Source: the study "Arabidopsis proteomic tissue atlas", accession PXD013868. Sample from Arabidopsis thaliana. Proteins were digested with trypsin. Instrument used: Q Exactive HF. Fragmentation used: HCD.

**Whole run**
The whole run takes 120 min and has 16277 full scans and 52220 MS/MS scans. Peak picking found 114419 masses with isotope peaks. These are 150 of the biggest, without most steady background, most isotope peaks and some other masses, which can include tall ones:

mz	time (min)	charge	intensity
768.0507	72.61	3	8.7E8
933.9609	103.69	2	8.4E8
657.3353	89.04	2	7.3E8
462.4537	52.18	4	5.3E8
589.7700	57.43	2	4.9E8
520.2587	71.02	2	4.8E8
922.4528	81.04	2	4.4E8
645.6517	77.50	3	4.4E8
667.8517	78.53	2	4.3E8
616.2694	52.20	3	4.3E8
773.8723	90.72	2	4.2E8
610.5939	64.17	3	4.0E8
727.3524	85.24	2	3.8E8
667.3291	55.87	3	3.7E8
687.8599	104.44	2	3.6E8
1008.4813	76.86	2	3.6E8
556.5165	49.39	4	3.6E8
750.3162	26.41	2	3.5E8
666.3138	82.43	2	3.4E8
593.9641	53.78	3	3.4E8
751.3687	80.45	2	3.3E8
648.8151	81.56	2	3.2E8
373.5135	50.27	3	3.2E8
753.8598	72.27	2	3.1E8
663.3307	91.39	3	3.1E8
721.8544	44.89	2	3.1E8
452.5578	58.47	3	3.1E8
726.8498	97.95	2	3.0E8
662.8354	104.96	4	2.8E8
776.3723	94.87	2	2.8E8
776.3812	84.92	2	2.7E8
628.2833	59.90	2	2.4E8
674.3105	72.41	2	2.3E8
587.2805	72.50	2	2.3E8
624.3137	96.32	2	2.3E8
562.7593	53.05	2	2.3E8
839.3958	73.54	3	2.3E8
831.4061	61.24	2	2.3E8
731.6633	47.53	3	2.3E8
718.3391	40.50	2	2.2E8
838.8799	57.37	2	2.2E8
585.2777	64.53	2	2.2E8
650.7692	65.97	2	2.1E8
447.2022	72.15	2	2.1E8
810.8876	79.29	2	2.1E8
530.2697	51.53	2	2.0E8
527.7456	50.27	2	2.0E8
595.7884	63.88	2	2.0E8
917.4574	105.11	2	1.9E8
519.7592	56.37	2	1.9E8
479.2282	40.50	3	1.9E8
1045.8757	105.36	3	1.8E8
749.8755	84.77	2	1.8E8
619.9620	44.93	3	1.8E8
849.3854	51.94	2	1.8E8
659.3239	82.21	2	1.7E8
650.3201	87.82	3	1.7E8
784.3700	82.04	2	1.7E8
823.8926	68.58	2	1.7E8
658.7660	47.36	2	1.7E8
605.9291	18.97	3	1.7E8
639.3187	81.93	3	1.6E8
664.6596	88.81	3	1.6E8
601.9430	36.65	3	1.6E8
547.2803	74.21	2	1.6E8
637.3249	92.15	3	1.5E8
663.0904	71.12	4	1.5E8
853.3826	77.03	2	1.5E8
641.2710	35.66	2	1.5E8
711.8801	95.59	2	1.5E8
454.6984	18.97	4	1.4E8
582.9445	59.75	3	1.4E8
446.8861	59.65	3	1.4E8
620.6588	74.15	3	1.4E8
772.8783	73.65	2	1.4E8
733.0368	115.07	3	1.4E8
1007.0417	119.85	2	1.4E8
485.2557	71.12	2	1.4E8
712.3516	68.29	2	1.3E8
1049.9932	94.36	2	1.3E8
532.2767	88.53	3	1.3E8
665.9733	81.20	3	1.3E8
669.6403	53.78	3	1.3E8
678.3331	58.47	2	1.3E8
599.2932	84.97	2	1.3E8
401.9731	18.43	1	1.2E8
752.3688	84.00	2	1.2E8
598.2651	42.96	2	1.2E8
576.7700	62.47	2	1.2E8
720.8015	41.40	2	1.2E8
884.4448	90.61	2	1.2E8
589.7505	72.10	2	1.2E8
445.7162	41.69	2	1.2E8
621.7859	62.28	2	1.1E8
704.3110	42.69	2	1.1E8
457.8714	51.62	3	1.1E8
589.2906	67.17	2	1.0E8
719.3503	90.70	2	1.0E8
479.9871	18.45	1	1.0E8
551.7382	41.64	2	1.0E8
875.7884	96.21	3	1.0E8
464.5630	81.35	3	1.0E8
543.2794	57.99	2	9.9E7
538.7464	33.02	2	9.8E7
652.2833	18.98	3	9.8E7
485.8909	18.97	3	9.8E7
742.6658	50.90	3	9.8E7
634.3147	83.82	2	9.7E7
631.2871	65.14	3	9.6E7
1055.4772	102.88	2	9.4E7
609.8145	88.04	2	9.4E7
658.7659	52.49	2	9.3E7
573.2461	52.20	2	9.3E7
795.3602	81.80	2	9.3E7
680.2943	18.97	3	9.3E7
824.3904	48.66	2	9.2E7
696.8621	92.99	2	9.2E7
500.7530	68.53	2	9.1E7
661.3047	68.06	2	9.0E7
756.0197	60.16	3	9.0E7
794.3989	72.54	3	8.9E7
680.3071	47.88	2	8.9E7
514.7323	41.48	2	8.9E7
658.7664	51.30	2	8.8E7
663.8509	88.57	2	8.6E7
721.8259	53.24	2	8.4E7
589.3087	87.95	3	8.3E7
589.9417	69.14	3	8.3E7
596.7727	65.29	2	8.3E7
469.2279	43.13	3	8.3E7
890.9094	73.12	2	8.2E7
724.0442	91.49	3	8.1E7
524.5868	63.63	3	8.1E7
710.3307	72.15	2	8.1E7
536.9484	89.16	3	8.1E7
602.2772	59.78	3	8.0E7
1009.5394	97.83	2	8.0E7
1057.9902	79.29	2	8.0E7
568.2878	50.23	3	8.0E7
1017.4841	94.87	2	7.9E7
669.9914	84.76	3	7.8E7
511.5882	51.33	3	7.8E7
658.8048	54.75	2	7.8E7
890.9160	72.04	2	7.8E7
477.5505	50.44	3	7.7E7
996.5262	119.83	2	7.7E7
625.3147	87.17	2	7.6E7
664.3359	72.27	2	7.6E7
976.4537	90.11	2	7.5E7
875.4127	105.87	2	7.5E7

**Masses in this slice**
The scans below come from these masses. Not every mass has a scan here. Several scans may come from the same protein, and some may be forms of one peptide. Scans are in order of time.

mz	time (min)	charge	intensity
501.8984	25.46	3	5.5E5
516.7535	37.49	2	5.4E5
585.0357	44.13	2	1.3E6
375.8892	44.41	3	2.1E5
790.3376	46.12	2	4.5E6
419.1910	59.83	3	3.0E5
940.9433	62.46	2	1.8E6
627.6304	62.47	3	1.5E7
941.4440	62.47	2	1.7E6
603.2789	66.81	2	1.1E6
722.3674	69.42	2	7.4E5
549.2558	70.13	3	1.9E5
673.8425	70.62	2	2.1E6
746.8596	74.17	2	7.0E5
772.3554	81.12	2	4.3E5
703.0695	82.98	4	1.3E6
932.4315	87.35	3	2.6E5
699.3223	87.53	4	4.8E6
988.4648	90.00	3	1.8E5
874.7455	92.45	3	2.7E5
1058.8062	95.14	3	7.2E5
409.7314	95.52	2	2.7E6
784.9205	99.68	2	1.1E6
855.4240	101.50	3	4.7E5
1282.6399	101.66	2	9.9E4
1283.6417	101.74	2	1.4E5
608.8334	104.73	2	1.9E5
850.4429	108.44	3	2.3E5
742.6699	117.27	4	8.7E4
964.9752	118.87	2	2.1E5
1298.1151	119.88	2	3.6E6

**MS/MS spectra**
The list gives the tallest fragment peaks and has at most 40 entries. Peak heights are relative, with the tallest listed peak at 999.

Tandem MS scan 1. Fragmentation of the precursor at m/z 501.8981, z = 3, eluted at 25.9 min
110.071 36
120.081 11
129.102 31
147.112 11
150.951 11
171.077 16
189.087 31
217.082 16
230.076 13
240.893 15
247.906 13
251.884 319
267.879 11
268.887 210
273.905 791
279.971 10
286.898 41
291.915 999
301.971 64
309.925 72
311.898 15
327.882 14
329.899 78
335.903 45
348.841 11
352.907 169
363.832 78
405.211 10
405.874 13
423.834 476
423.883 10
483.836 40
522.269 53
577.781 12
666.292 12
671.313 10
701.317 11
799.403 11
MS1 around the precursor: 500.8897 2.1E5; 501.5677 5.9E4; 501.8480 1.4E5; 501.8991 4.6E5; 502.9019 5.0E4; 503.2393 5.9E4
Identified fragments: 405.21 (y3), 671.31 (y5), 799.40 (y6), 522.27 (y8²⁺), 701.32 (y11²⁺), 217.08 (b2), 577.78 (y9-H2O²⁺), 189.09 (a2), 110.07 (imm(H)), 120.08 (imm(F))
Assignment: TDNEPFKEHTER picked at isotope +1 (confidence 0.55) / TDN[Deamidated]EPFKEHTER (confidence 0.20) / something unlisted (confidence 0.25)
The extra dalton could be deamidation or an isotope peak.
Source protein: Beta-galactosidase 13 (BGAL13, Q9SCU9), if the peptide is right

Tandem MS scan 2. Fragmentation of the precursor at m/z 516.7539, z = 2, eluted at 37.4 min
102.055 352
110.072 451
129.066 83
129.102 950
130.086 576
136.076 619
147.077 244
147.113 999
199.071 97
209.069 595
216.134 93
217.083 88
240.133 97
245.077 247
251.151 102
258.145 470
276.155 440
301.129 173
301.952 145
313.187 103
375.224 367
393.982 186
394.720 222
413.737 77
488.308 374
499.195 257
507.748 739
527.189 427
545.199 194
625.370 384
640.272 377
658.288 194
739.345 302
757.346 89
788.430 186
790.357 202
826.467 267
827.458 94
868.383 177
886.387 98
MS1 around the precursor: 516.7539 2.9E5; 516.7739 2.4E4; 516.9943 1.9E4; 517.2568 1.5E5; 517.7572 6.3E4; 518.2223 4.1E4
Identified fragments: 147.11 (y1), 276.16 (y2), 375.22 (y3), 488.31 (y4), 625.37 (y5), 313.19 (y5²⁺), 788.43 (y6), 394.72 (y6²⁺), 245.08 (b2), 545.20 (b4), 658.29 (b5), 757.35 (b6), 886.39 (b7), 129.10 (y1-H2O), 130.09 (y1-NH3), 258.15 (y2-H2O), 527.19 (b4-H2O), 640.27 (b5-H2O), 739.35 (b6-H2O), 868.38 (b7-H2O), 102.06 (a1), 217.08 (a2), 507.75 (prec-H2O²⁺), 251.15 (int HL), 301.13 (int YH), 110.07 (imm(H)), 136.08 (imm(Y))
Assignment: EDYHLVEK (confidence 0.99)
Source protein: Catalase-2 (CAT2, P25819)

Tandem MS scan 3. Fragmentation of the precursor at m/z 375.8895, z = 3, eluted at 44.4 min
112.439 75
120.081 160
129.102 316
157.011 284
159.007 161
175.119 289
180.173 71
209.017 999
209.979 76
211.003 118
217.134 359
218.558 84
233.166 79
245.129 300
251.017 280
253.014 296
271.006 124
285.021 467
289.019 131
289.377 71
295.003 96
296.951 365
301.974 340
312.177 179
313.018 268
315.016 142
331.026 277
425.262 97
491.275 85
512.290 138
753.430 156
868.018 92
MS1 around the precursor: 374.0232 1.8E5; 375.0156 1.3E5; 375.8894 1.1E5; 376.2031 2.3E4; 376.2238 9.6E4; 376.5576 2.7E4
Identified fragments: 175.12 (y1), 312.18 (y2), 425.26 (y3), 512.29 (y4), 753.43 (y6), 120.08 (imm(F))
Assignment: KPFLQSLHR (confidence 0.90)
Source protein: Peroxisomal fatty acid beta-oxidation multifunctional protein AIM1 (AIM1, Q9ZPI6)

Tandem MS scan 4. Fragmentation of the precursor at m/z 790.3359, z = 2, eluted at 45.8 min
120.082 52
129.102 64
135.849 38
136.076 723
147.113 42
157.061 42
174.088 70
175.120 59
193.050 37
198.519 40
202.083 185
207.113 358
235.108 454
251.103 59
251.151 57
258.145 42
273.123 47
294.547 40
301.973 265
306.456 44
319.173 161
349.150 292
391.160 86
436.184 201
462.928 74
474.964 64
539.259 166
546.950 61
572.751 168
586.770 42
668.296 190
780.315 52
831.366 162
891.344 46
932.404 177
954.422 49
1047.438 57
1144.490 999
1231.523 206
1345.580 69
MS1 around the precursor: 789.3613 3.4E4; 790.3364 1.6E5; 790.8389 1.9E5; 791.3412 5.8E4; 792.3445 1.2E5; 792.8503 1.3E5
Identified fragments: 175.12 (y1), 319.17 (y3), 539.26 (y5), 668.30 (y6), 831.37 (y7), 932.40 (y8), 1047.44 (y9), 1144.49 (y10), 572.75 (y10²⁺), 1231.52 (y11), 1345.58 (y12), 235.11 (b2), 349.15 (b3), 436.18 (b4), 207.11 (a2), 174.09 (int NS-CO), 202.08 (int NS), 136.08 (imm(Y))
Assignment: YANSPDTYEGYGSR (confidence 0.99)
Source protein: Jasmonate-induced oxygenase 4 (JOX4, O80449)

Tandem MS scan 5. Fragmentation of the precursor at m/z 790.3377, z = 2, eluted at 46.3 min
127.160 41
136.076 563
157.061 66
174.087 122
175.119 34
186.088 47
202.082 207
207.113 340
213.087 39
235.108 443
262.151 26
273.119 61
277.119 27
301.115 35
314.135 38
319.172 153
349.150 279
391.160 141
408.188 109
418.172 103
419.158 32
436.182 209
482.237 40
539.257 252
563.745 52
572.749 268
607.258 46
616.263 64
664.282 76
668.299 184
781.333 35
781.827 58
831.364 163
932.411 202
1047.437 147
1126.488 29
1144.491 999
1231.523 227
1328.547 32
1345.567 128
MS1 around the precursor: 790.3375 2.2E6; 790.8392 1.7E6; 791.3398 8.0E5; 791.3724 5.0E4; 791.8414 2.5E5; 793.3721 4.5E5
Same precursor as scan 4. Recurring here: scan 4's y6, y7, y8, y9, y10, y10²⁺, y11 and y12.
Identified fragments: 175.12 (y1), 262.15 (y2), 319.17 (y3), 482.24 (y4), 539.26 (y5), 668.30 (y6), 831.36 (y7), 932.41 (y8), 1047.44 (y9), 1144.49 (y10), 572.75 (y10²⁺), 1231.52 (y11), 616.26 (y11²⁺), 1345.57 (y12), 235.11 (b2), 349.15 (b3), 436.18 (b4), 1126.49 (y10-H2O), 563.75 (y10-H2O²⁺), 607.26 (y11-H2O²⁺), 1328.55 (y12-NH3), 664.28 (y12-H2O²⁺), 418.17 (b4-H2O), 419.16 (b4-NH3), 207.11 (a2), 408.19 (a4), 781.33 (prec-H2O²⁺), 781.83 (prec-NH3²⁺), 174.09 (int NS-CO), 186.09 (int AN), 202.08 (int NS), 213.09 (int PD), 273.12 (int ANS), 314.14 (int PDT), 136.08 (imm(Y))
Assignment: YANSPDTYEGYGSR (confidence 0.99)
Source protein: Jasmonate-induced oxygenase 4 (JOX4, O80449)

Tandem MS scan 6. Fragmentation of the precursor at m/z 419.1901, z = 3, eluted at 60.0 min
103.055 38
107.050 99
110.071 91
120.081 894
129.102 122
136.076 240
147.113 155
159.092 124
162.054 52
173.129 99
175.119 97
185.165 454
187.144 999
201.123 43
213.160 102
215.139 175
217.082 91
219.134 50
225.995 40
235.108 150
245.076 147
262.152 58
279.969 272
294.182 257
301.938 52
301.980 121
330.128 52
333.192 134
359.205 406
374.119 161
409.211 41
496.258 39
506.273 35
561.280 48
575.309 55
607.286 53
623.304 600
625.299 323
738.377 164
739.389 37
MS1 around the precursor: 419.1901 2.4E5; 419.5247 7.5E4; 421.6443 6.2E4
Identified fragments: 175.12 (y1), 262.15 (y2), 359.21 (y3), 506.27 (y4), 245.08 (b2), 374.12 (b3), 217.08 (a2), 120.08 (imm(F)), 136.08 (imm(Y))
Assignment: DEEVNYFPSR (confidence 0.99)
Source protein: Catalase-2 (CAT2, P25819) (or a close relative)

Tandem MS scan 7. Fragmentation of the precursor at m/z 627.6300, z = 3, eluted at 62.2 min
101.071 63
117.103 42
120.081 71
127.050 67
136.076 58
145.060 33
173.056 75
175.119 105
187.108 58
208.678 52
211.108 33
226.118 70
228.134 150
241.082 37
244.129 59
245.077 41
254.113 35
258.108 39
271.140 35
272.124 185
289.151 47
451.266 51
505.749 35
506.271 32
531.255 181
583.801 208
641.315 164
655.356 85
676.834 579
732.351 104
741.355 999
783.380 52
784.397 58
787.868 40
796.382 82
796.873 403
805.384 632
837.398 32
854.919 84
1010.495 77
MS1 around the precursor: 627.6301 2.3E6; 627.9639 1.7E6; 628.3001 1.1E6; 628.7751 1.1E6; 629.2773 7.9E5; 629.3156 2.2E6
Identified fragments: 175.12 (y1), 451.27 (y3), 655.36 (y5), 784.40 (y6), 1010.50 (y8), 505.75 (y8²⁺), 583.80 (y9²⁺), 641.32 (y10²⁺), 676.83 (y11²⁺), 741.36 (y12²⁺), 805.38 (y13²⁺), 854.92 (y14²⁺), 173.06 (b2), 272.12 (b3), 732.35 (y12-H2O²⁺), 796.38 (y13-H2O²⁺), 796.87 (y13-NH3²⁺), 254.11 (b3-H2O), 145.06 (a2), 244.13 (a3), 228.13 (int VQ), 258.11 (int QE), 101.07 (imm(Q)), 120.08 (imm(F)), 136.08 (imm(Y))
Assignment: GDVQEADRPEEGFYIR (confidence 0.99)
Source protein: Probable glucose-1-phosphate adenylyltransferase large subunit, chloroplastic (At2g21590, Q9SIK1)

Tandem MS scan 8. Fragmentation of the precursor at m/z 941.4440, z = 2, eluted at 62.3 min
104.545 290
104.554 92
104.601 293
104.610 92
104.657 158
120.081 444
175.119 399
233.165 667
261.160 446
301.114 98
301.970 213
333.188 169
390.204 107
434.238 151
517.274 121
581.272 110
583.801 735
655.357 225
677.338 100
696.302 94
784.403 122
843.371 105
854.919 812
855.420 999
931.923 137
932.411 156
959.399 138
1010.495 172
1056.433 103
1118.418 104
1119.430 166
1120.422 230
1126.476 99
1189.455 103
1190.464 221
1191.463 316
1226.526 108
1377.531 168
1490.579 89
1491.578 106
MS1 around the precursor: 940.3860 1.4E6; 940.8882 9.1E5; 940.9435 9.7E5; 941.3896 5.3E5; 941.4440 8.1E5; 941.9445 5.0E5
Identified fragments: 175.12 (y1), 655.36 (y5), 784.40 (y6), 1010.50 (y8), 583.80 (y9²⁺), 854.92 (y14²⁺), 1226.53 (b11), 434.24 (y3-NH3), 120.08 (imm(F)), 855.42 (y14²⁺+i)
Assignment: GDVQEADRPEEGFYIR picked at isotope +1 (confidence 0.90)
Source protein: Probable glucose-1-phosphate adenylyltransferase large subunit, chloroplastic (At2g21590, Q9SIK1)

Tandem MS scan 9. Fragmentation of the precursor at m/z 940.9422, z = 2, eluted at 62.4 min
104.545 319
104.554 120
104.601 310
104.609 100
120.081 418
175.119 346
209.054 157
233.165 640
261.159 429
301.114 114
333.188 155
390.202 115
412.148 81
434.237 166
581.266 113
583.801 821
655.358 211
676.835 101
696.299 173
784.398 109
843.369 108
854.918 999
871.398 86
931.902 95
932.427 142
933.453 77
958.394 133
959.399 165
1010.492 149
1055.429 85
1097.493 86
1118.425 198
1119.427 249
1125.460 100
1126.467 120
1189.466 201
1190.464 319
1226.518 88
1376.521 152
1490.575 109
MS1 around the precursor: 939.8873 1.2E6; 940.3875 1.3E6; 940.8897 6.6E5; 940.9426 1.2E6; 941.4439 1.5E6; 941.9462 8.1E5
Same neutral mass as scan 7, at another charge and at about the same time. Recurring here: scan 7's y1, y5, y6, y8, y9²⁺, y11²⁺ and y14²⁺.
Identified fragments: 175.12 (y1), 655.36 (y5), 784.40 (y6), 1010.49 (y8), 583.80 (y9²⁺), 676.84 (y11²⁺), 854.92 (y14²⁺), 871.40 (b8), 1097.49 (b10), 1226.52 (b11), 434.24 (y3-NH3), 932.43 (prec-NH3²⁺), 120.08 (imm(F))
Assignment: GDVQEADRPEEGFYIR (confidence 0.90)
Source protein: Probable glucose-1-phosphate adenylyltransferase large subunit, chloroplastic (At2g21590, Q9SIK1)
Another precursor seems to contribute: FLENGEAC[Carbamidomethyl]DFDM[Oxidation]TGTR (2+), giving 261.16 (b2), 333.19 (y3), 390.20 (b3), 696.30 (y6), 843.37 (y7), 958.39 (y8), 1118.43 (y9), 1189.47 (y10)

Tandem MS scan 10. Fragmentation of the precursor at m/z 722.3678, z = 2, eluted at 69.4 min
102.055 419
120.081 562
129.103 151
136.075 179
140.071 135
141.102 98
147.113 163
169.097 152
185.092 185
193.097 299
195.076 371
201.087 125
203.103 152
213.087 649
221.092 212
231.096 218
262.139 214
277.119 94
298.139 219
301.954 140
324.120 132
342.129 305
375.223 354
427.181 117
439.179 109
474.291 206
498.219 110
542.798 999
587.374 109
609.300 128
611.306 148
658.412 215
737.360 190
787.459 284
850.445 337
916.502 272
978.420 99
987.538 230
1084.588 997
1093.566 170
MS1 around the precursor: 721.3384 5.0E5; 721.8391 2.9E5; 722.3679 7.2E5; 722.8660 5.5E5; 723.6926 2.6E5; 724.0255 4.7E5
Identified fragments: 147.11 (y1), 262.14 (y2), 375.22 (y3), 474.29 (y4), 587.37 (y5), 658.41 (y6), 787.46 (y7), 916.50 (y8), 987.54 (y9), 1084.59 (y10), 542.80 (y10²⁺), 231.10 (b2), 129.10 (y1-H2O), 213.09 (b2-H2O), 342.13 (b3-H2O), 439.18 (b4-H2O), 102.06 (a1), 203.10 (a2), 141.10 (int PA-CO), 169.10 (int PA), 201.09 (int AE), 298.14 (int EPA), 427.18 (int EPAE), 498.22 (int PAEEA), 611.31 (int PAEEAL)
Assignment: ETEPAEEALVLDK (confidence 0.99)
Source protein: Ypt/Rab-GAP domain of gyp1p superfamily protein (At2g37290, F4IQ29)

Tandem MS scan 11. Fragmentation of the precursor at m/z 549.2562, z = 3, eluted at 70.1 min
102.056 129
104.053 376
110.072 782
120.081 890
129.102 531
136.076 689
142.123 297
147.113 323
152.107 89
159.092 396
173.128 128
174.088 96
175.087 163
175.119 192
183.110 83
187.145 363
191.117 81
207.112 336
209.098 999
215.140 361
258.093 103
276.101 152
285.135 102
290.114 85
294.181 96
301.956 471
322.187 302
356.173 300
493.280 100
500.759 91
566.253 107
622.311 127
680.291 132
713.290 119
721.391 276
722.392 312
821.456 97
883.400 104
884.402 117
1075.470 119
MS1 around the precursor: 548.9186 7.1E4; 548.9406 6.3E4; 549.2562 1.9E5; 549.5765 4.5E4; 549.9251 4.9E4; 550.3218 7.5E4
Identified fragments: 175.12 (y1), 322.19 (y2), 566.25 (y4), 713.29 (y5), 680.29 (y10²⁺), 215.14 (b2), 187.15 (a2), 356.17 (int AFH), 102.06 (imm(E)), 104.05 (imm(M)), 110.07 (imm(H)), 120.08 (imm(F))
Assignment: LTAFHQSFM[Oxidation]DEFR picked at isotope +1 (confidence 0.90)
Source protein: Alanine aminotransferase 1, mitochondrial (ALAAT1, F4I7I0)

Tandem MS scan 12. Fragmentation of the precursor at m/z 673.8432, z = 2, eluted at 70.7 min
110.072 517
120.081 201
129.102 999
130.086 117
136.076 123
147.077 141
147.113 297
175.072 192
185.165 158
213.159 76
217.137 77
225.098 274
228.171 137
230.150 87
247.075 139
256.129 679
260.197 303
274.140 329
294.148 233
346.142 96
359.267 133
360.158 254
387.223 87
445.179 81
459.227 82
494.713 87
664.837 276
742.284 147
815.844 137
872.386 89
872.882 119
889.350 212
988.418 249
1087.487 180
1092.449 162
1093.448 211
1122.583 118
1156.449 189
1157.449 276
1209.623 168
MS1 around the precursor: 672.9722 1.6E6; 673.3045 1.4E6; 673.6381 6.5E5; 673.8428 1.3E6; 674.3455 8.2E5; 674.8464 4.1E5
Identified fragments: 147.11 (y1), 260.20 (y2), 359.27 (y3), 1122.58 (y9), 1209.62 (y10), 225.10 (b2), 742.28 (b6), 889.35 (b7), 445.18 (b7²⁺), 988.42 (b8), 494.71 (b8²⁺), 1087.49 (b9), 129.10 (y1-H2O), 130.09 (y1-NH3), 664.84 (prec-H2O²⁺), 110.07 (imm(H)), 120.08 (imm(F))
Assignment: HSC[Carbamidomethyl]EEVFVVLK (confidence 0.99)
Source protein: Auxin-binding protein 1 (ERABP1, P33487)

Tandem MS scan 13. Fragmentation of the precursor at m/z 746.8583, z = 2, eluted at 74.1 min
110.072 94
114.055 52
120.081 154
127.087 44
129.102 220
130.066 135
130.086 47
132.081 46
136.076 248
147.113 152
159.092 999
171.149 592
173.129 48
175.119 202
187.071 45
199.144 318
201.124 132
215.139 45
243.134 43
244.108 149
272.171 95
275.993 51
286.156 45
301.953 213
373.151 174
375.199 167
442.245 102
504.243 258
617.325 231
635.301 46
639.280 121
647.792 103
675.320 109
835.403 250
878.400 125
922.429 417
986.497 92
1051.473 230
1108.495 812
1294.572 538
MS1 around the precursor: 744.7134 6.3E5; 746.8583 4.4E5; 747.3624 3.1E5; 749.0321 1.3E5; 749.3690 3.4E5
Identified fragments: 175.12 (y1), 375.20 (y3), 504.24 (y4), 617.33 (y5), 835.40 (y7), 922.43 (y8), 1051.47 (y9), 1108.50 (y10), 1294.57 (y11), 647.79 (y11²⁺), 199.14 (b2), 442.25 (b4), 639.28 (y11-NH3²⁺), 171.15 (a2), 187.07 (int GE), 215.14 (int IE-CO), 243.13 (int IE), 244.11 (int WG), 286.16 (int VW), 373.15 (int WGE), 159.09 (imm(W))
Assignment: VVWGESSMIEAER (confidence 0.99)
Source protein: Core-2/I-branching beta-1,6-N-acetylglucosaminyltransferase family protein (C24_LOCUS1213, A0A5S9TYA2)

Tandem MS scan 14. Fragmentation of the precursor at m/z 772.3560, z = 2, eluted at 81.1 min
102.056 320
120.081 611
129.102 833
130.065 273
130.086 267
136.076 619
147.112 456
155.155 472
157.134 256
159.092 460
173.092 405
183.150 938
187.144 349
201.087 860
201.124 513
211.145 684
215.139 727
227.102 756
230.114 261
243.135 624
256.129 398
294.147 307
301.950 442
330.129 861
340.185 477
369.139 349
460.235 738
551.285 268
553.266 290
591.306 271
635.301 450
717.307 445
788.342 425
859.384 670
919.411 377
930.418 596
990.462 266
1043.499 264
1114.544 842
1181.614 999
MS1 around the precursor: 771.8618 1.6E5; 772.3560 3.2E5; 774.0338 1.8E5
Identified fragments: nothing assigned
Assignment: none found

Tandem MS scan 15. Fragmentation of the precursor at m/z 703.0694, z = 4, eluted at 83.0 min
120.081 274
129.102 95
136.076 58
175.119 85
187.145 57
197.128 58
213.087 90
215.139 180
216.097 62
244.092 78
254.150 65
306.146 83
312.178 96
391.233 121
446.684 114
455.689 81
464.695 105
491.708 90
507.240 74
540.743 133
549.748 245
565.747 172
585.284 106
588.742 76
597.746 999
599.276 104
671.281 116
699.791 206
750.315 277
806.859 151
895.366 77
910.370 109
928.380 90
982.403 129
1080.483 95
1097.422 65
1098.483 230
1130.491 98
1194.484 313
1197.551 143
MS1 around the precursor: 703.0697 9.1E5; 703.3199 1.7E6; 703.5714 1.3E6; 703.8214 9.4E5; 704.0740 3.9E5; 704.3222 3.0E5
Identified fragments: 175.12 (y1), 312.18 (y2), 895.37 (y7), 982.40 (y8), 491.71 (y8²⁺), 1097.42 (y9), 1194.48 (y10), 597.75 (y10²⁺), 671.28 (y11²⁺), 699.79 (y12²⁺), 750.32 (y13²⁺), 806.86 (y14²⁺), 928.38 (b8), 464.70 (b8²⁺), 1098.48 (b10), 549.75 (b10²⁺), 1197.55 (b11), 599.28 (b11²⁺), 1130.49 (y10-CH4SO), 565.75 (y10-CH4SO²⁺), 588.74 (y10-H2O²⁺), 910.37 (b8-H2O), 455.69 (b8-H2O²⁺), 1080.48 (b10-H2O), 540.74 (b10-H2O²⁺), 187.15 (int LT-CO), 197.13 (int LT-H2O), 213.09 (int PD), 215.14 (int LT), 216.10 (int EN-CO), 244.09 (int EN), 306.15 (int TGF), 120.08 (imm(F)), 136.08 (imm(Y))
Assignment: EGENHLTM[Oxidation]LGVLTGFPDSGSYM[Oxidation]EHR (confidence 0.99)
Source protein: Beta-galactosidase 13 (BGAL13, Q9SCU9)

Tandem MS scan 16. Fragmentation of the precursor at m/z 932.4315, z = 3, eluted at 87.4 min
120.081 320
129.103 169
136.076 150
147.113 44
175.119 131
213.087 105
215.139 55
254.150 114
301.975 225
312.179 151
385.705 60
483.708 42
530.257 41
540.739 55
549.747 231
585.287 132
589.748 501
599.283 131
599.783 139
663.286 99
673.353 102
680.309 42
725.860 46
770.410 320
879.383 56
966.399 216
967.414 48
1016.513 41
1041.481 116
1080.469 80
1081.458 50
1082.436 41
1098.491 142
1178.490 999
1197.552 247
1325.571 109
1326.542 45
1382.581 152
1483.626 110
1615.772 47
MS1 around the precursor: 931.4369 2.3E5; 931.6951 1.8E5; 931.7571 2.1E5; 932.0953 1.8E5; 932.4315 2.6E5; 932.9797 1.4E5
Identified fragments: 175.12 (y1), 312.18 (y2), 879.38 (y7), 966.40 (y8), 483.71 (y8²⁺), 1081.46 (y9), 1178.49 (y10), 589.75 (y10²⁺), 1325.57 (y11), 663.29 (y11²⁺), 1382.58 (y12), 1483.63 (y13), 680.31 (b6), 1041.48 (b9), 1098.49 (b10), 549.75 (b10²⁺), 1197.55 (b11), 599.28 (b11²⁺), 1615.77 (b15), 1080.47 (b10-H2O), 540.74 (b10-H2O²⁺), 725.86 (b14-H2O²⁺), 213.09 (int PD), 215.14 (int LT), 120.08 (imm(F)), 136.08 (imm(Y)), 599.78 (b11²⁺+i)
Assignment: EGENHLTM[Oxidation]LGVLTGFPDSGSYMEHR picked at isotope +2 (confidence 0.99)
Source protein: Beta-galactosidase 13 (BGAL13, Q9SCU9)

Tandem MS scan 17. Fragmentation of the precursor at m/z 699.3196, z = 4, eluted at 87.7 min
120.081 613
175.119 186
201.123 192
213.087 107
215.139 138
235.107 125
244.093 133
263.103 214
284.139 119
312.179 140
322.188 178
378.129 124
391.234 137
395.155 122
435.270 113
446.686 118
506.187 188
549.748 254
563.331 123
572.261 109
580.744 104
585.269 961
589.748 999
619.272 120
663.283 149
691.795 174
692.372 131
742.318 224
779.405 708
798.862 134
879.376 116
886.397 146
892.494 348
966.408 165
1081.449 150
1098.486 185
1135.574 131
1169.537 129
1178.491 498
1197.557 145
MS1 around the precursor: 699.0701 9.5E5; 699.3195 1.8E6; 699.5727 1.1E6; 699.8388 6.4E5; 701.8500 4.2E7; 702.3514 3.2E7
Identified fragments: 175.12 (y1), 312.18 (y2), 572.26 (y4), 879.38 (y7), 966.41 (y8), 1178.49 (y10), 589.75 (y10²⁺), 663.28 (y11²⁺), 691.80 (y12²⁺), 742.32 (y13²⁺), 798.86 (y14²⁺), 1098.49 (b10), 549.75 (b10²⁺), 1197.56 (b11), 580.74 (y10-H2O²⁺), 213.09 (int PD), 215.14 (int LT), 244.09 (int EN), 395.16 (int SGSY), 120.08 (imm(F))
Assignment: EGENHLTM[Oxidation]LGVLTGFPDSGSYMEHR picked at isotope +1 (confidence 0.98)
Source protein: Beta-galactosidase 13 (BGAL13, Q9SCU9)

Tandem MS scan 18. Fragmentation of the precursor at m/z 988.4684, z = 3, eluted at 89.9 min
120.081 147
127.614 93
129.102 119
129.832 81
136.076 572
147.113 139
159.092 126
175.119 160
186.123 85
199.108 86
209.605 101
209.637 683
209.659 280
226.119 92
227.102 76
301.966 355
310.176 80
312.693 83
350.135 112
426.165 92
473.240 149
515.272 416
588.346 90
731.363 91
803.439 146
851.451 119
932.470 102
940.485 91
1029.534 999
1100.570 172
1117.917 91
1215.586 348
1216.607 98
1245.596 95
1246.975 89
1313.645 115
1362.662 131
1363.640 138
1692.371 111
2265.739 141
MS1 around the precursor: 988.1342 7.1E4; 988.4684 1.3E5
Identified fragments: 175.12 (y1), 588.35 (y6), 803.44 (y8), 932.47 (y9), 1029.53 (y10), 515.27 (y10²⁺), 1100.57 (y11), 1215.59 (y12), 1362.66 (y13), 473.24 (b5), 186.12 (int GK), 199.11 (int EP-CO), 227.10 (int EP), 426.17 (int YFD), 120.08 (imm(F)), 136.08 (imm(Y)), 159.09 (imm(W))
Assignment: ASGKEPGMTWYQTYFDAPESQSAAAIR picked at isotope +1 (confidence 0.90)
Source protein: Beta-galactosidase 13 (BGAL13, Q9SCU9)

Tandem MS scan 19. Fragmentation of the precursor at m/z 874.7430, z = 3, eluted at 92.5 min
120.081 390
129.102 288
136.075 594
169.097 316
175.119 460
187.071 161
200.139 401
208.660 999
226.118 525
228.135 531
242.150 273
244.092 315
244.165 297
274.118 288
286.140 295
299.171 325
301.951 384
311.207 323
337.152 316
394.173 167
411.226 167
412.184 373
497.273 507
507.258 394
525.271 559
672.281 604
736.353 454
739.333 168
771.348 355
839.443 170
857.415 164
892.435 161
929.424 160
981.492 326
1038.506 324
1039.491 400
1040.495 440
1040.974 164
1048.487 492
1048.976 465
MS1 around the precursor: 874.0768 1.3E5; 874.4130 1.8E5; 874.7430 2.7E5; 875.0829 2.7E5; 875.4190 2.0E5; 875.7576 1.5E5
Identified fragments: 672.28 (y5), 771.35 (y6), 981.49 (y8), 1038.51 (y9), 228.14 (b2), 299.17 (b3), 129.10 (y1-H2O), 200.14 (a2), 136.08 (imm(Y))
Assignment: NLALMTHVTTDEEEGPLVAMC[Carbamidomethyl]YK (confidence 0.90)
Source protein: DNA-directed RNA polymerase III subunit 2 (NRPC2, F4KD38)

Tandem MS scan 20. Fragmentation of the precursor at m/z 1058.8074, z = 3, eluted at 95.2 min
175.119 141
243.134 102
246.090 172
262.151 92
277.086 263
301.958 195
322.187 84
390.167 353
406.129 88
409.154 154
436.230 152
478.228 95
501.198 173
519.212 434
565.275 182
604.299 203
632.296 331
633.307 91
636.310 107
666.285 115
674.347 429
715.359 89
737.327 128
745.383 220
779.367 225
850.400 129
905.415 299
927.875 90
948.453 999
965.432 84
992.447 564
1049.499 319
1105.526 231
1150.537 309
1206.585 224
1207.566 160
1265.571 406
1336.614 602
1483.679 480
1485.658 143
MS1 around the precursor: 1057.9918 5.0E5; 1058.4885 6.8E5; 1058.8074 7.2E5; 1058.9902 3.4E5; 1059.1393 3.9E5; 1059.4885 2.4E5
Identified fragments: 175.12 (y1), 262.15 (y2), 478.23 (y4), 674.35 (y6), 745.38 (y7), 905.42 (y8), 992.45 (y9), 1105.53 (y10), 1206.59 (y11), 246.09 (b2), 409.15 (b3), 927.88 (b16²⁺)
Assignment: MNYMDFVQSHVDSNADITLSC[Carbamidomethyl]APVSESR picked at isotope +1 (confidence 0.90)
Source protein: Probable glucose-1-phosphate adenylyltransferase large subunit, chloroplastic (At2g21590, Q9SIK1)

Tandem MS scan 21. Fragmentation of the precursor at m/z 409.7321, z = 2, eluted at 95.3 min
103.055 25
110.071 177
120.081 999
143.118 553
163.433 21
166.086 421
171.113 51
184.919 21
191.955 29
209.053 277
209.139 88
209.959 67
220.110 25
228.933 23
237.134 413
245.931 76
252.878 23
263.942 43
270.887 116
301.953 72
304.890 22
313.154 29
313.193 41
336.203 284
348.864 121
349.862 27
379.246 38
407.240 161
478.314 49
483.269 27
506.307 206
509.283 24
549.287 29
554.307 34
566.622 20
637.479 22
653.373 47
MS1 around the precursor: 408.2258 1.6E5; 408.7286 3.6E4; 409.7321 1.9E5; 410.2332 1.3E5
Identified fragments: 166.09 (y1), 313.15 (y2), 549.29 (y4), 171.11 (b2), 407.24 (b4), 506.31 (b5), 653.37 (b6), 143.12 (a2), 379.25 (a4), 478.31 (a5), 209.14 (int VH-CO), 237.13 (int VH), 336.20 (int VHV), 483.27 (int VHVF), 110.07 (imm(H)), 120.08 (imm(F))
Assignment: GLVHVFF (confidence 0.95)
Source protein: Peroxisomal fatty acid beta-oxidation multifunctional protein AIM1 (AIM1, Q9ZPI6)

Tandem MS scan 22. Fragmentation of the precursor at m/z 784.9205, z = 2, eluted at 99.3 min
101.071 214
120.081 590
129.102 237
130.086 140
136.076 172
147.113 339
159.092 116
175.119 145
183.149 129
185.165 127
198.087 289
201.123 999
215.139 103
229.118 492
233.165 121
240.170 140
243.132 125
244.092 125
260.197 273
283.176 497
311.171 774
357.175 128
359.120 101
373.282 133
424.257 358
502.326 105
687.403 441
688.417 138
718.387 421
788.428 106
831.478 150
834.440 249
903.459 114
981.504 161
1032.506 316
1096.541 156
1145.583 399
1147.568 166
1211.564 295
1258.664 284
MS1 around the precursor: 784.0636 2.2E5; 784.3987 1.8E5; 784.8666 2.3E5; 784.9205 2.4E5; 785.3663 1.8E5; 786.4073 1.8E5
Identified fragments: 147.11 (y1), 788.43 (y6), 903.46 (y7), 1032.51 (y8), 1145.58 (y9), 1258.66 (y10), 198.09 (b2), 311.17 (b3), 424.26 (b4), 129.10 (y1-H2O), 130.09 (y1-NH3), 283.18 (a3), 136.08 (imm(Y))
Assignment: [Carbamyl]-GPILLEDYHLVEK (confidence 0.75) / something unlisted (confidence 0.25)
Source protein: Catalase-2 (CAT2, P25819), if the peptide is right

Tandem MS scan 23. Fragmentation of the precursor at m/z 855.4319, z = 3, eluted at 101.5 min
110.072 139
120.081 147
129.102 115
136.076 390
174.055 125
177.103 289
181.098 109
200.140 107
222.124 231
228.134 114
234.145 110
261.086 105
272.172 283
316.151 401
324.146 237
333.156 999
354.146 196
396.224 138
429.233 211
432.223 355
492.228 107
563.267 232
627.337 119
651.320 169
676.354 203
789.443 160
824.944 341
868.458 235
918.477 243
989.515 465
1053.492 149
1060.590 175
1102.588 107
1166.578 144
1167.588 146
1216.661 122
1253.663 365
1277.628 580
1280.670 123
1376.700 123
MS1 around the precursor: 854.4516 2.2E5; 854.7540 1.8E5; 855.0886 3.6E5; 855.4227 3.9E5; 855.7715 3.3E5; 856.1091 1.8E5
Identified fragments: 272.17 (y2), 1253.66 (y10), 627.34 (y10²⁺), 824.94 (y14²⁺), 868.46 (y15²⁺), 396.22 (int PLGQ), 110.07 (imm(H)), 120.08 (imm(F)), 136.08 (imm(Y))
Assignment: YWMSFLSPLGQPTQIEYHIPR picked at isotope +1 (confidence 0.60) / something unlisted (confidence 0.40)
Source protein: Beta-galactosidase 13 (BGAL13, Q9SCU9), if the peptide is right

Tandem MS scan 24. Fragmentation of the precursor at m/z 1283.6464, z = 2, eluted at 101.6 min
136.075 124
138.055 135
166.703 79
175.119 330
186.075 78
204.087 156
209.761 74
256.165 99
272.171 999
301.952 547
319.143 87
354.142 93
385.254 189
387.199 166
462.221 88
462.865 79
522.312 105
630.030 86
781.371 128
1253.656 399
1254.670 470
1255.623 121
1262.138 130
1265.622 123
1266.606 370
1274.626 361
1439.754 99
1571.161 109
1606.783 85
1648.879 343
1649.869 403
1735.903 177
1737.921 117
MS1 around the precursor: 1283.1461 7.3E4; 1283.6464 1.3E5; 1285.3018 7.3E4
Identified fragments: 175.12 (y1), 272.17 (y2), 385.25 (y3), 522.31 (y4), 1253.66 (y10), 1648.88 (y14), 1735.90 (y15), 136.08 (imm(Y)), 1254.67 (y10+i), 1649.87 (y14+i)
Assignment: YWMSFLSPLGQPTQIEYHIPR picked at isotope +3 (confidence 0.90)
Source protein: Beta-galactosidase 13 (BGAL13, Q9SCU9)

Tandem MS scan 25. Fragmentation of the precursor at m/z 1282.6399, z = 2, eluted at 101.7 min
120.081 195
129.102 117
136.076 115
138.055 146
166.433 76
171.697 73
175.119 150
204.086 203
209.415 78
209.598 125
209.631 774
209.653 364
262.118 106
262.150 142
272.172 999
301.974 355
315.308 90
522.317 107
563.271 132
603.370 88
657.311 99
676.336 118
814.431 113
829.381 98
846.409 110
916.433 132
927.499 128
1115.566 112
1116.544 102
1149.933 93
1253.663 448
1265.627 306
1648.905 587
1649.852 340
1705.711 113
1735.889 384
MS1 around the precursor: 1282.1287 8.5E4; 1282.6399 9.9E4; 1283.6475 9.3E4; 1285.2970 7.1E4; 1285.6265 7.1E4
Identified fragments: 175.12 (y1), 272.17 (y2), 522.32 (y4), 814.43 (y6), 927.50 (y7), 1253.66 (y10), 1648.91 (y14), 1735.89 (y15), 120.08 (imm(F)), 136.08 (imm(Y))
Assignment: YWMSFLSPLGQPTQIEYHIPR picked at isotope +1 (confidence 0.90)
Source protein: Beta-galactosidase 13 (BGAL13, Q9SCU9)

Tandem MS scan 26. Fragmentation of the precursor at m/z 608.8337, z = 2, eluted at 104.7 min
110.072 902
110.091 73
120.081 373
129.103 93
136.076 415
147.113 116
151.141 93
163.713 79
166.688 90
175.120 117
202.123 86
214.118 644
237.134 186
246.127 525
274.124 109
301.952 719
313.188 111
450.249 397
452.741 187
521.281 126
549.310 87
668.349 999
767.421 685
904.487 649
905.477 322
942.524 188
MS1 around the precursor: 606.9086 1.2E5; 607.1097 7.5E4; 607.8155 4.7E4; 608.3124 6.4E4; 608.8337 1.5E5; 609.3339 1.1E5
Identified fragments: 175.12 (y1), 521.28 (y4), 668.35 (y5), 767.42 (y6), 904.49 (y7), 452.74 (y7²⁺), 214.12 (b2), 313.19 (b3), 450.25 (b4), 549.31 (b5), 237.13 (int VH), 110.07 (imm(H)), 120.08 (imm(F))
Assignment: [Carbamyl]-GLVHVFFAQR (confidence 0.80) / something unlisted (confidence 0.20)
Source protein: Peroxisomal fatty acid beta-oxidation multifunctional protein AIM1 (AIM1, Q9ZPI6), if the peptide is right

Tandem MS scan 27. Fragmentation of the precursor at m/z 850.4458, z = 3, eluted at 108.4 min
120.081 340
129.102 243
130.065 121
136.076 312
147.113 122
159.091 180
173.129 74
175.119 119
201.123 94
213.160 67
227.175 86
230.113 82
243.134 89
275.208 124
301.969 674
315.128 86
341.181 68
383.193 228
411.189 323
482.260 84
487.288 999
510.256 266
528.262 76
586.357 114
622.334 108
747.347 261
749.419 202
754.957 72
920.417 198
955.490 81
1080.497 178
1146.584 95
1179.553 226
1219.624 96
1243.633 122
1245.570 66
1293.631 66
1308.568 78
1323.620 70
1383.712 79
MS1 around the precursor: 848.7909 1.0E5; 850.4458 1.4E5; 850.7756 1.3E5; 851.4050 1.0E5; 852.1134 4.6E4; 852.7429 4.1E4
Identified fragments: 147.11 (y1), 275.21 (y2), 487.29 (y4), 586.36 (y5), 749.42 (y6), 1219.62 (y10), 955.49 (y16²⁺), 315.13 (b3), 129.10 (y1-H2O), 411.19 (b4-NH3), 510.26 (b5-NH3), 230.11 (a2), 213.16 (int LV), 227.18 (int LL), 341.18 (int PDK), 136.08 (imm(Y))
Assignment: QEGLVLLADEVYQENVYVPDKK (confidence 0.90)
Source protein: Alanine aminotransferase 1, mitochondrial (ALAAT1, F4I7I0) (or a close relative)

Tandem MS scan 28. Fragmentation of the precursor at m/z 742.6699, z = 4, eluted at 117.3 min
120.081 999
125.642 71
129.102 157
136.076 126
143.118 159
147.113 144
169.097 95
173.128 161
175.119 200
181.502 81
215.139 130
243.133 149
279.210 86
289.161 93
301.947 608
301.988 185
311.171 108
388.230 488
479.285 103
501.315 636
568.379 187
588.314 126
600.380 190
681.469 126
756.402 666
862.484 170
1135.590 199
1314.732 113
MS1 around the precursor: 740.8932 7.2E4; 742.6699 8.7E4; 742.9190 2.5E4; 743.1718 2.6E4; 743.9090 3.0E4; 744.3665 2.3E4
Identified fragments: 175.12 (y1), 289.16 (y2), 388.23 (y3), 501.32 (y4), 600.38 (y5), 862.48 (y7), 1314.73 (y11), 568.38 (b5), 681.47 (b6), 479.29 (b8²⁺), 1135.59 (y19-NH3²⁺), 215.14 (int EL-CO), 243.13 (int EL), 311.17 (int PNV), 120.08 (imm(F))
Assignment: KNLLVIFEEEPNVKPELIDFVIVNR (confidence 0.90)
Source protein: Beta-galactosidase 13 (BGAL13, Q9SCU9)

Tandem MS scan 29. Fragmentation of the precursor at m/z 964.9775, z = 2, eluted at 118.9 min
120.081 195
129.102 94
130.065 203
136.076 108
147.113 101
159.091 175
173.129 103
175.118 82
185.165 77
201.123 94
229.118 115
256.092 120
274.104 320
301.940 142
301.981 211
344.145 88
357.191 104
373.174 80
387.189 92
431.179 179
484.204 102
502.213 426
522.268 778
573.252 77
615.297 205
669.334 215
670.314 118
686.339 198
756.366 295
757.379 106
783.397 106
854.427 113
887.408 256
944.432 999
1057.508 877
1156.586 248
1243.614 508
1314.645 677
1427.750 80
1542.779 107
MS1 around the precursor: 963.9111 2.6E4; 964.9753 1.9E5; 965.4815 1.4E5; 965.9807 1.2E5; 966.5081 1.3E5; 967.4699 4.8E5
Identified fragments: 175.12 (y1), 522.27 (y4), 669.33 (y5), 756.37 (y6), 887.41 (y7), 944.43 (y8), 1057.51 (y9), 1156.59 (y10), 1243.61 (y11), 1314.65 (y12), 1427.75 (y13), 1542.78 (y14), 274.10 (b3), 387.19 (b4), 502.21 (b5), 615.30 (b6), 686.34 (b7), 256.09 (b3-H2O), 484.20 (b5-H2O), 854.43 (b9-H2O), 201.12 (int DL-CO), 229.12 (int DL), 344.15 (int DLD), 431.18 (int SDLD), 120.08 (imm(F)), 136.08 (imm(Y))
Assignment: ASDLDIASVLGMSFPSYR (confidence 0.99)
Source protein: Peroxisomal fatty acid beta-oxidation multifunctional protein AIM1 (AIM1, Q9ZPI6)

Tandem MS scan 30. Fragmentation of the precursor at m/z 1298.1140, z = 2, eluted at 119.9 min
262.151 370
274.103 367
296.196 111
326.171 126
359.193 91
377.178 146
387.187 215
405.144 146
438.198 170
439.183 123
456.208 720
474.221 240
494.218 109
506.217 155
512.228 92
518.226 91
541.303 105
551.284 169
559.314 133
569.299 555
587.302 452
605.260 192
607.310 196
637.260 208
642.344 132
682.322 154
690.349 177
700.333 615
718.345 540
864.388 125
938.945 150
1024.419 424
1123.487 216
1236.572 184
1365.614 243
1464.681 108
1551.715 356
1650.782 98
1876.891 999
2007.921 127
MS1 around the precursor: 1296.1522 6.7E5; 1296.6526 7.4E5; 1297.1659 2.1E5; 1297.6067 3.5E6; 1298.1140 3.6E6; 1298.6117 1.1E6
Identified fragments: 262.15 (y2), 377.18 (y3), 506.22 (y4), 637.26 (y5), 864.39 (y7), 1024.42 (y8), 1123.49 (y9), 1236.57 (y10), 1365.61 (y11), 1464.68 (y12), 1551.72 (y13), 1650.78 (y14), 1876.89 (y16), 938.95 (y16²⁺), 2007.92 (y17), 274.10 (b3), 387.19 (b4), 474.22 (b5), 587.30 (b6), 718.35 (b7), 456.21 (b5-H2O), 569.30 (b6-H2O), 700.33 (b7-H2O), 359.19 (a4), 690.35 (a7), 326.17 (int PEV)
Assignment: TGDLSLMPEVSVELVC[Carbamidomethyl]NLMEDSR picked at isotope +1 (confidence 0.99)
Source protein: Peroxisomal fatty acid beta-oxidation multifunctional protein AIM1 (AIM1, Q9ZPI6)

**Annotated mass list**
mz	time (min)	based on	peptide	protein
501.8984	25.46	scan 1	TDNEPFKEHTER picked at isotope +1 (uncertain)	BGAL13, if the peptide is right
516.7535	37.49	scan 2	EDYHLVEK	CAT2
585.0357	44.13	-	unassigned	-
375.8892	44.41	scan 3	KPFLQSLHR	AIM1
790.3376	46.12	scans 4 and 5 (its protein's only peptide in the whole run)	YANSPDTYEGYGSR	JOX4 (rests on one peptide)
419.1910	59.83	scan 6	DEEVNYFPSR	CAT2 (or a close relative)
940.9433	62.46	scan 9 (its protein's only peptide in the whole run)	GDVQEADRPEEGFYIR	At2g21590 (rests on one peptide)
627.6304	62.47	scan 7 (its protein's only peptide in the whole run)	GDVQEADRPEEGFYIR	At2g21590 (rests on one peptide)
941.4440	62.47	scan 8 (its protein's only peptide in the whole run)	GDVQEADRPEEGFYIR picked at isotope +1	At2g21590 (rests on one peptide)
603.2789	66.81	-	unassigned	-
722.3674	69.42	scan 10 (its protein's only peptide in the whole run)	ETEPAEEALVLDK	Ypt/Rab-GAP domain of gyp1p superfamily protein (F4IQ29) (rests on one peptide)
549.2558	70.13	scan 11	LTAFHQSFM[Oxidation]DEFR picked at isotope +1	ALAAT1
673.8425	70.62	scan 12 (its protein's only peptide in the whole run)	HSC[Carbamidomethyl]EEVFVVLK	ERABP1 (rests on one peptide)
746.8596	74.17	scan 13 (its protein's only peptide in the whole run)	VVWGESSMIEAER	Core-2/I-branching beta-1,6-N-acetylglucosaminyltransferase family protein (A0A5S9TYA2) (rests on one peptide)
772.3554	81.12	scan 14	unassigned	-
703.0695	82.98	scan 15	EGENHLTM[Oxidation]LGVLTGFPDSGSYM[Oxidation]EHR	BGAL13
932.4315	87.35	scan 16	EGENHLTM[Oxidation]LGVLTGFPDSGSYMEHR picked at isotope +2	BGAL13
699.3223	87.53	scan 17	EGENHLTM[Oxidation]LGVLTGFPDSGSYMEHR picked at isotope +1	BGAL13
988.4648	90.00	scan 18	ASGKEPGMTWYQTYFDAPESQSAAAIR picked at isotope +1	BGAL13
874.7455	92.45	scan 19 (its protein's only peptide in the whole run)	NLALMTHVTTDEEEGPLVAMC[Carbamidomethyl]YK	NRPC2 (rests on one peptide)
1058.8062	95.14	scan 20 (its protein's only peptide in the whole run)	MNYMDFVQSHVDSNADITLSC[Carbamidomethyl]APVSESR picked at isotope +1	At2g21590 (rests on one peptide)
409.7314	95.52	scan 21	GLVHVFF	AIM1
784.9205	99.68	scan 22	[Carbamyl]-GPILLEDYHLVEK (uncertain)	CAT2, if the peptide is right
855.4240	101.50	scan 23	YWMSFLSPLGQPTQIEYHIPR picked at isotope +1 (uncertain)	BGAL13, if the peptide is right
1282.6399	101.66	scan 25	YWMSFLSPLGQPTQIEYHIPR picked at isotope +1	BGAL13
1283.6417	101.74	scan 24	YWMSFLSPLGQPTQIEYHIPR picked at isotope +3	BGAL13
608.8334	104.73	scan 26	[Carbamyl]-GLVHVFFAQR (uncertain)	AIM1, if the peptide is right
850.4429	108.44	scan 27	QEGLVLLADEVYQENVYVPDKK	ALAAT1 (or a close relative)
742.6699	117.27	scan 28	KNLLVIFEEEPNVKPELIDFVIVNR	BGAL13
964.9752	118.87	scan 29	ASDLDIASVLGMSFPSYR	AIM1
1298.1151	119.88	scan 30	TGDLSLMPEVSVELVC[Carbamidomethyl]NLMEDSR picked at isotope +1	AIM1

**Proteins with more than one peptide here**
- Scans 2 and 6: 2 peptides of Catalase-2 (CAT2, P25819). These scans cover residues 43-50 and 387-396 of its 492 residues. 1 of the peptides could also come from a close relative. Scan 22 may belong here too.
- Scans 3, 21, 29 and 30: 4 peptides of Peroxisomal fatty acid beta-oxidation multifunctional protein AIM1 (AIM1, Q9ZPI6). These scans cover residues 77-99, 206-214, 282-288 and 648-665 of its 721 residues. Scan 26 may belong here too.
- Scans 7, 8, 9 and 20: 2 peptides of Probable glucose-1-phosphate adenylyltransferase large subunit, chloroplastic (At2g21590, Q9SIK1). These scans cover residues 224-251 and 490-505 of its 523 residues.
- Scans 11 and 27: 2 peptides of Alanine aminotransferase 1, mitochondrial (ALAAT1, F4I7I0). These scans cover residues 311-332 and 530-542 of its 543 residues. 1 of the peptides could also come from a close relative.
- Scans 15, 16, 17, 18, 24, 25 and 28: 4 peptides of Beta-galactosidase 13 (BGAL13, Q9SCU9). These scans cover residues 552-576, 628-654, 673-693 and 700-724 of its 848 residues. Scans 1 and 23 may belong here too.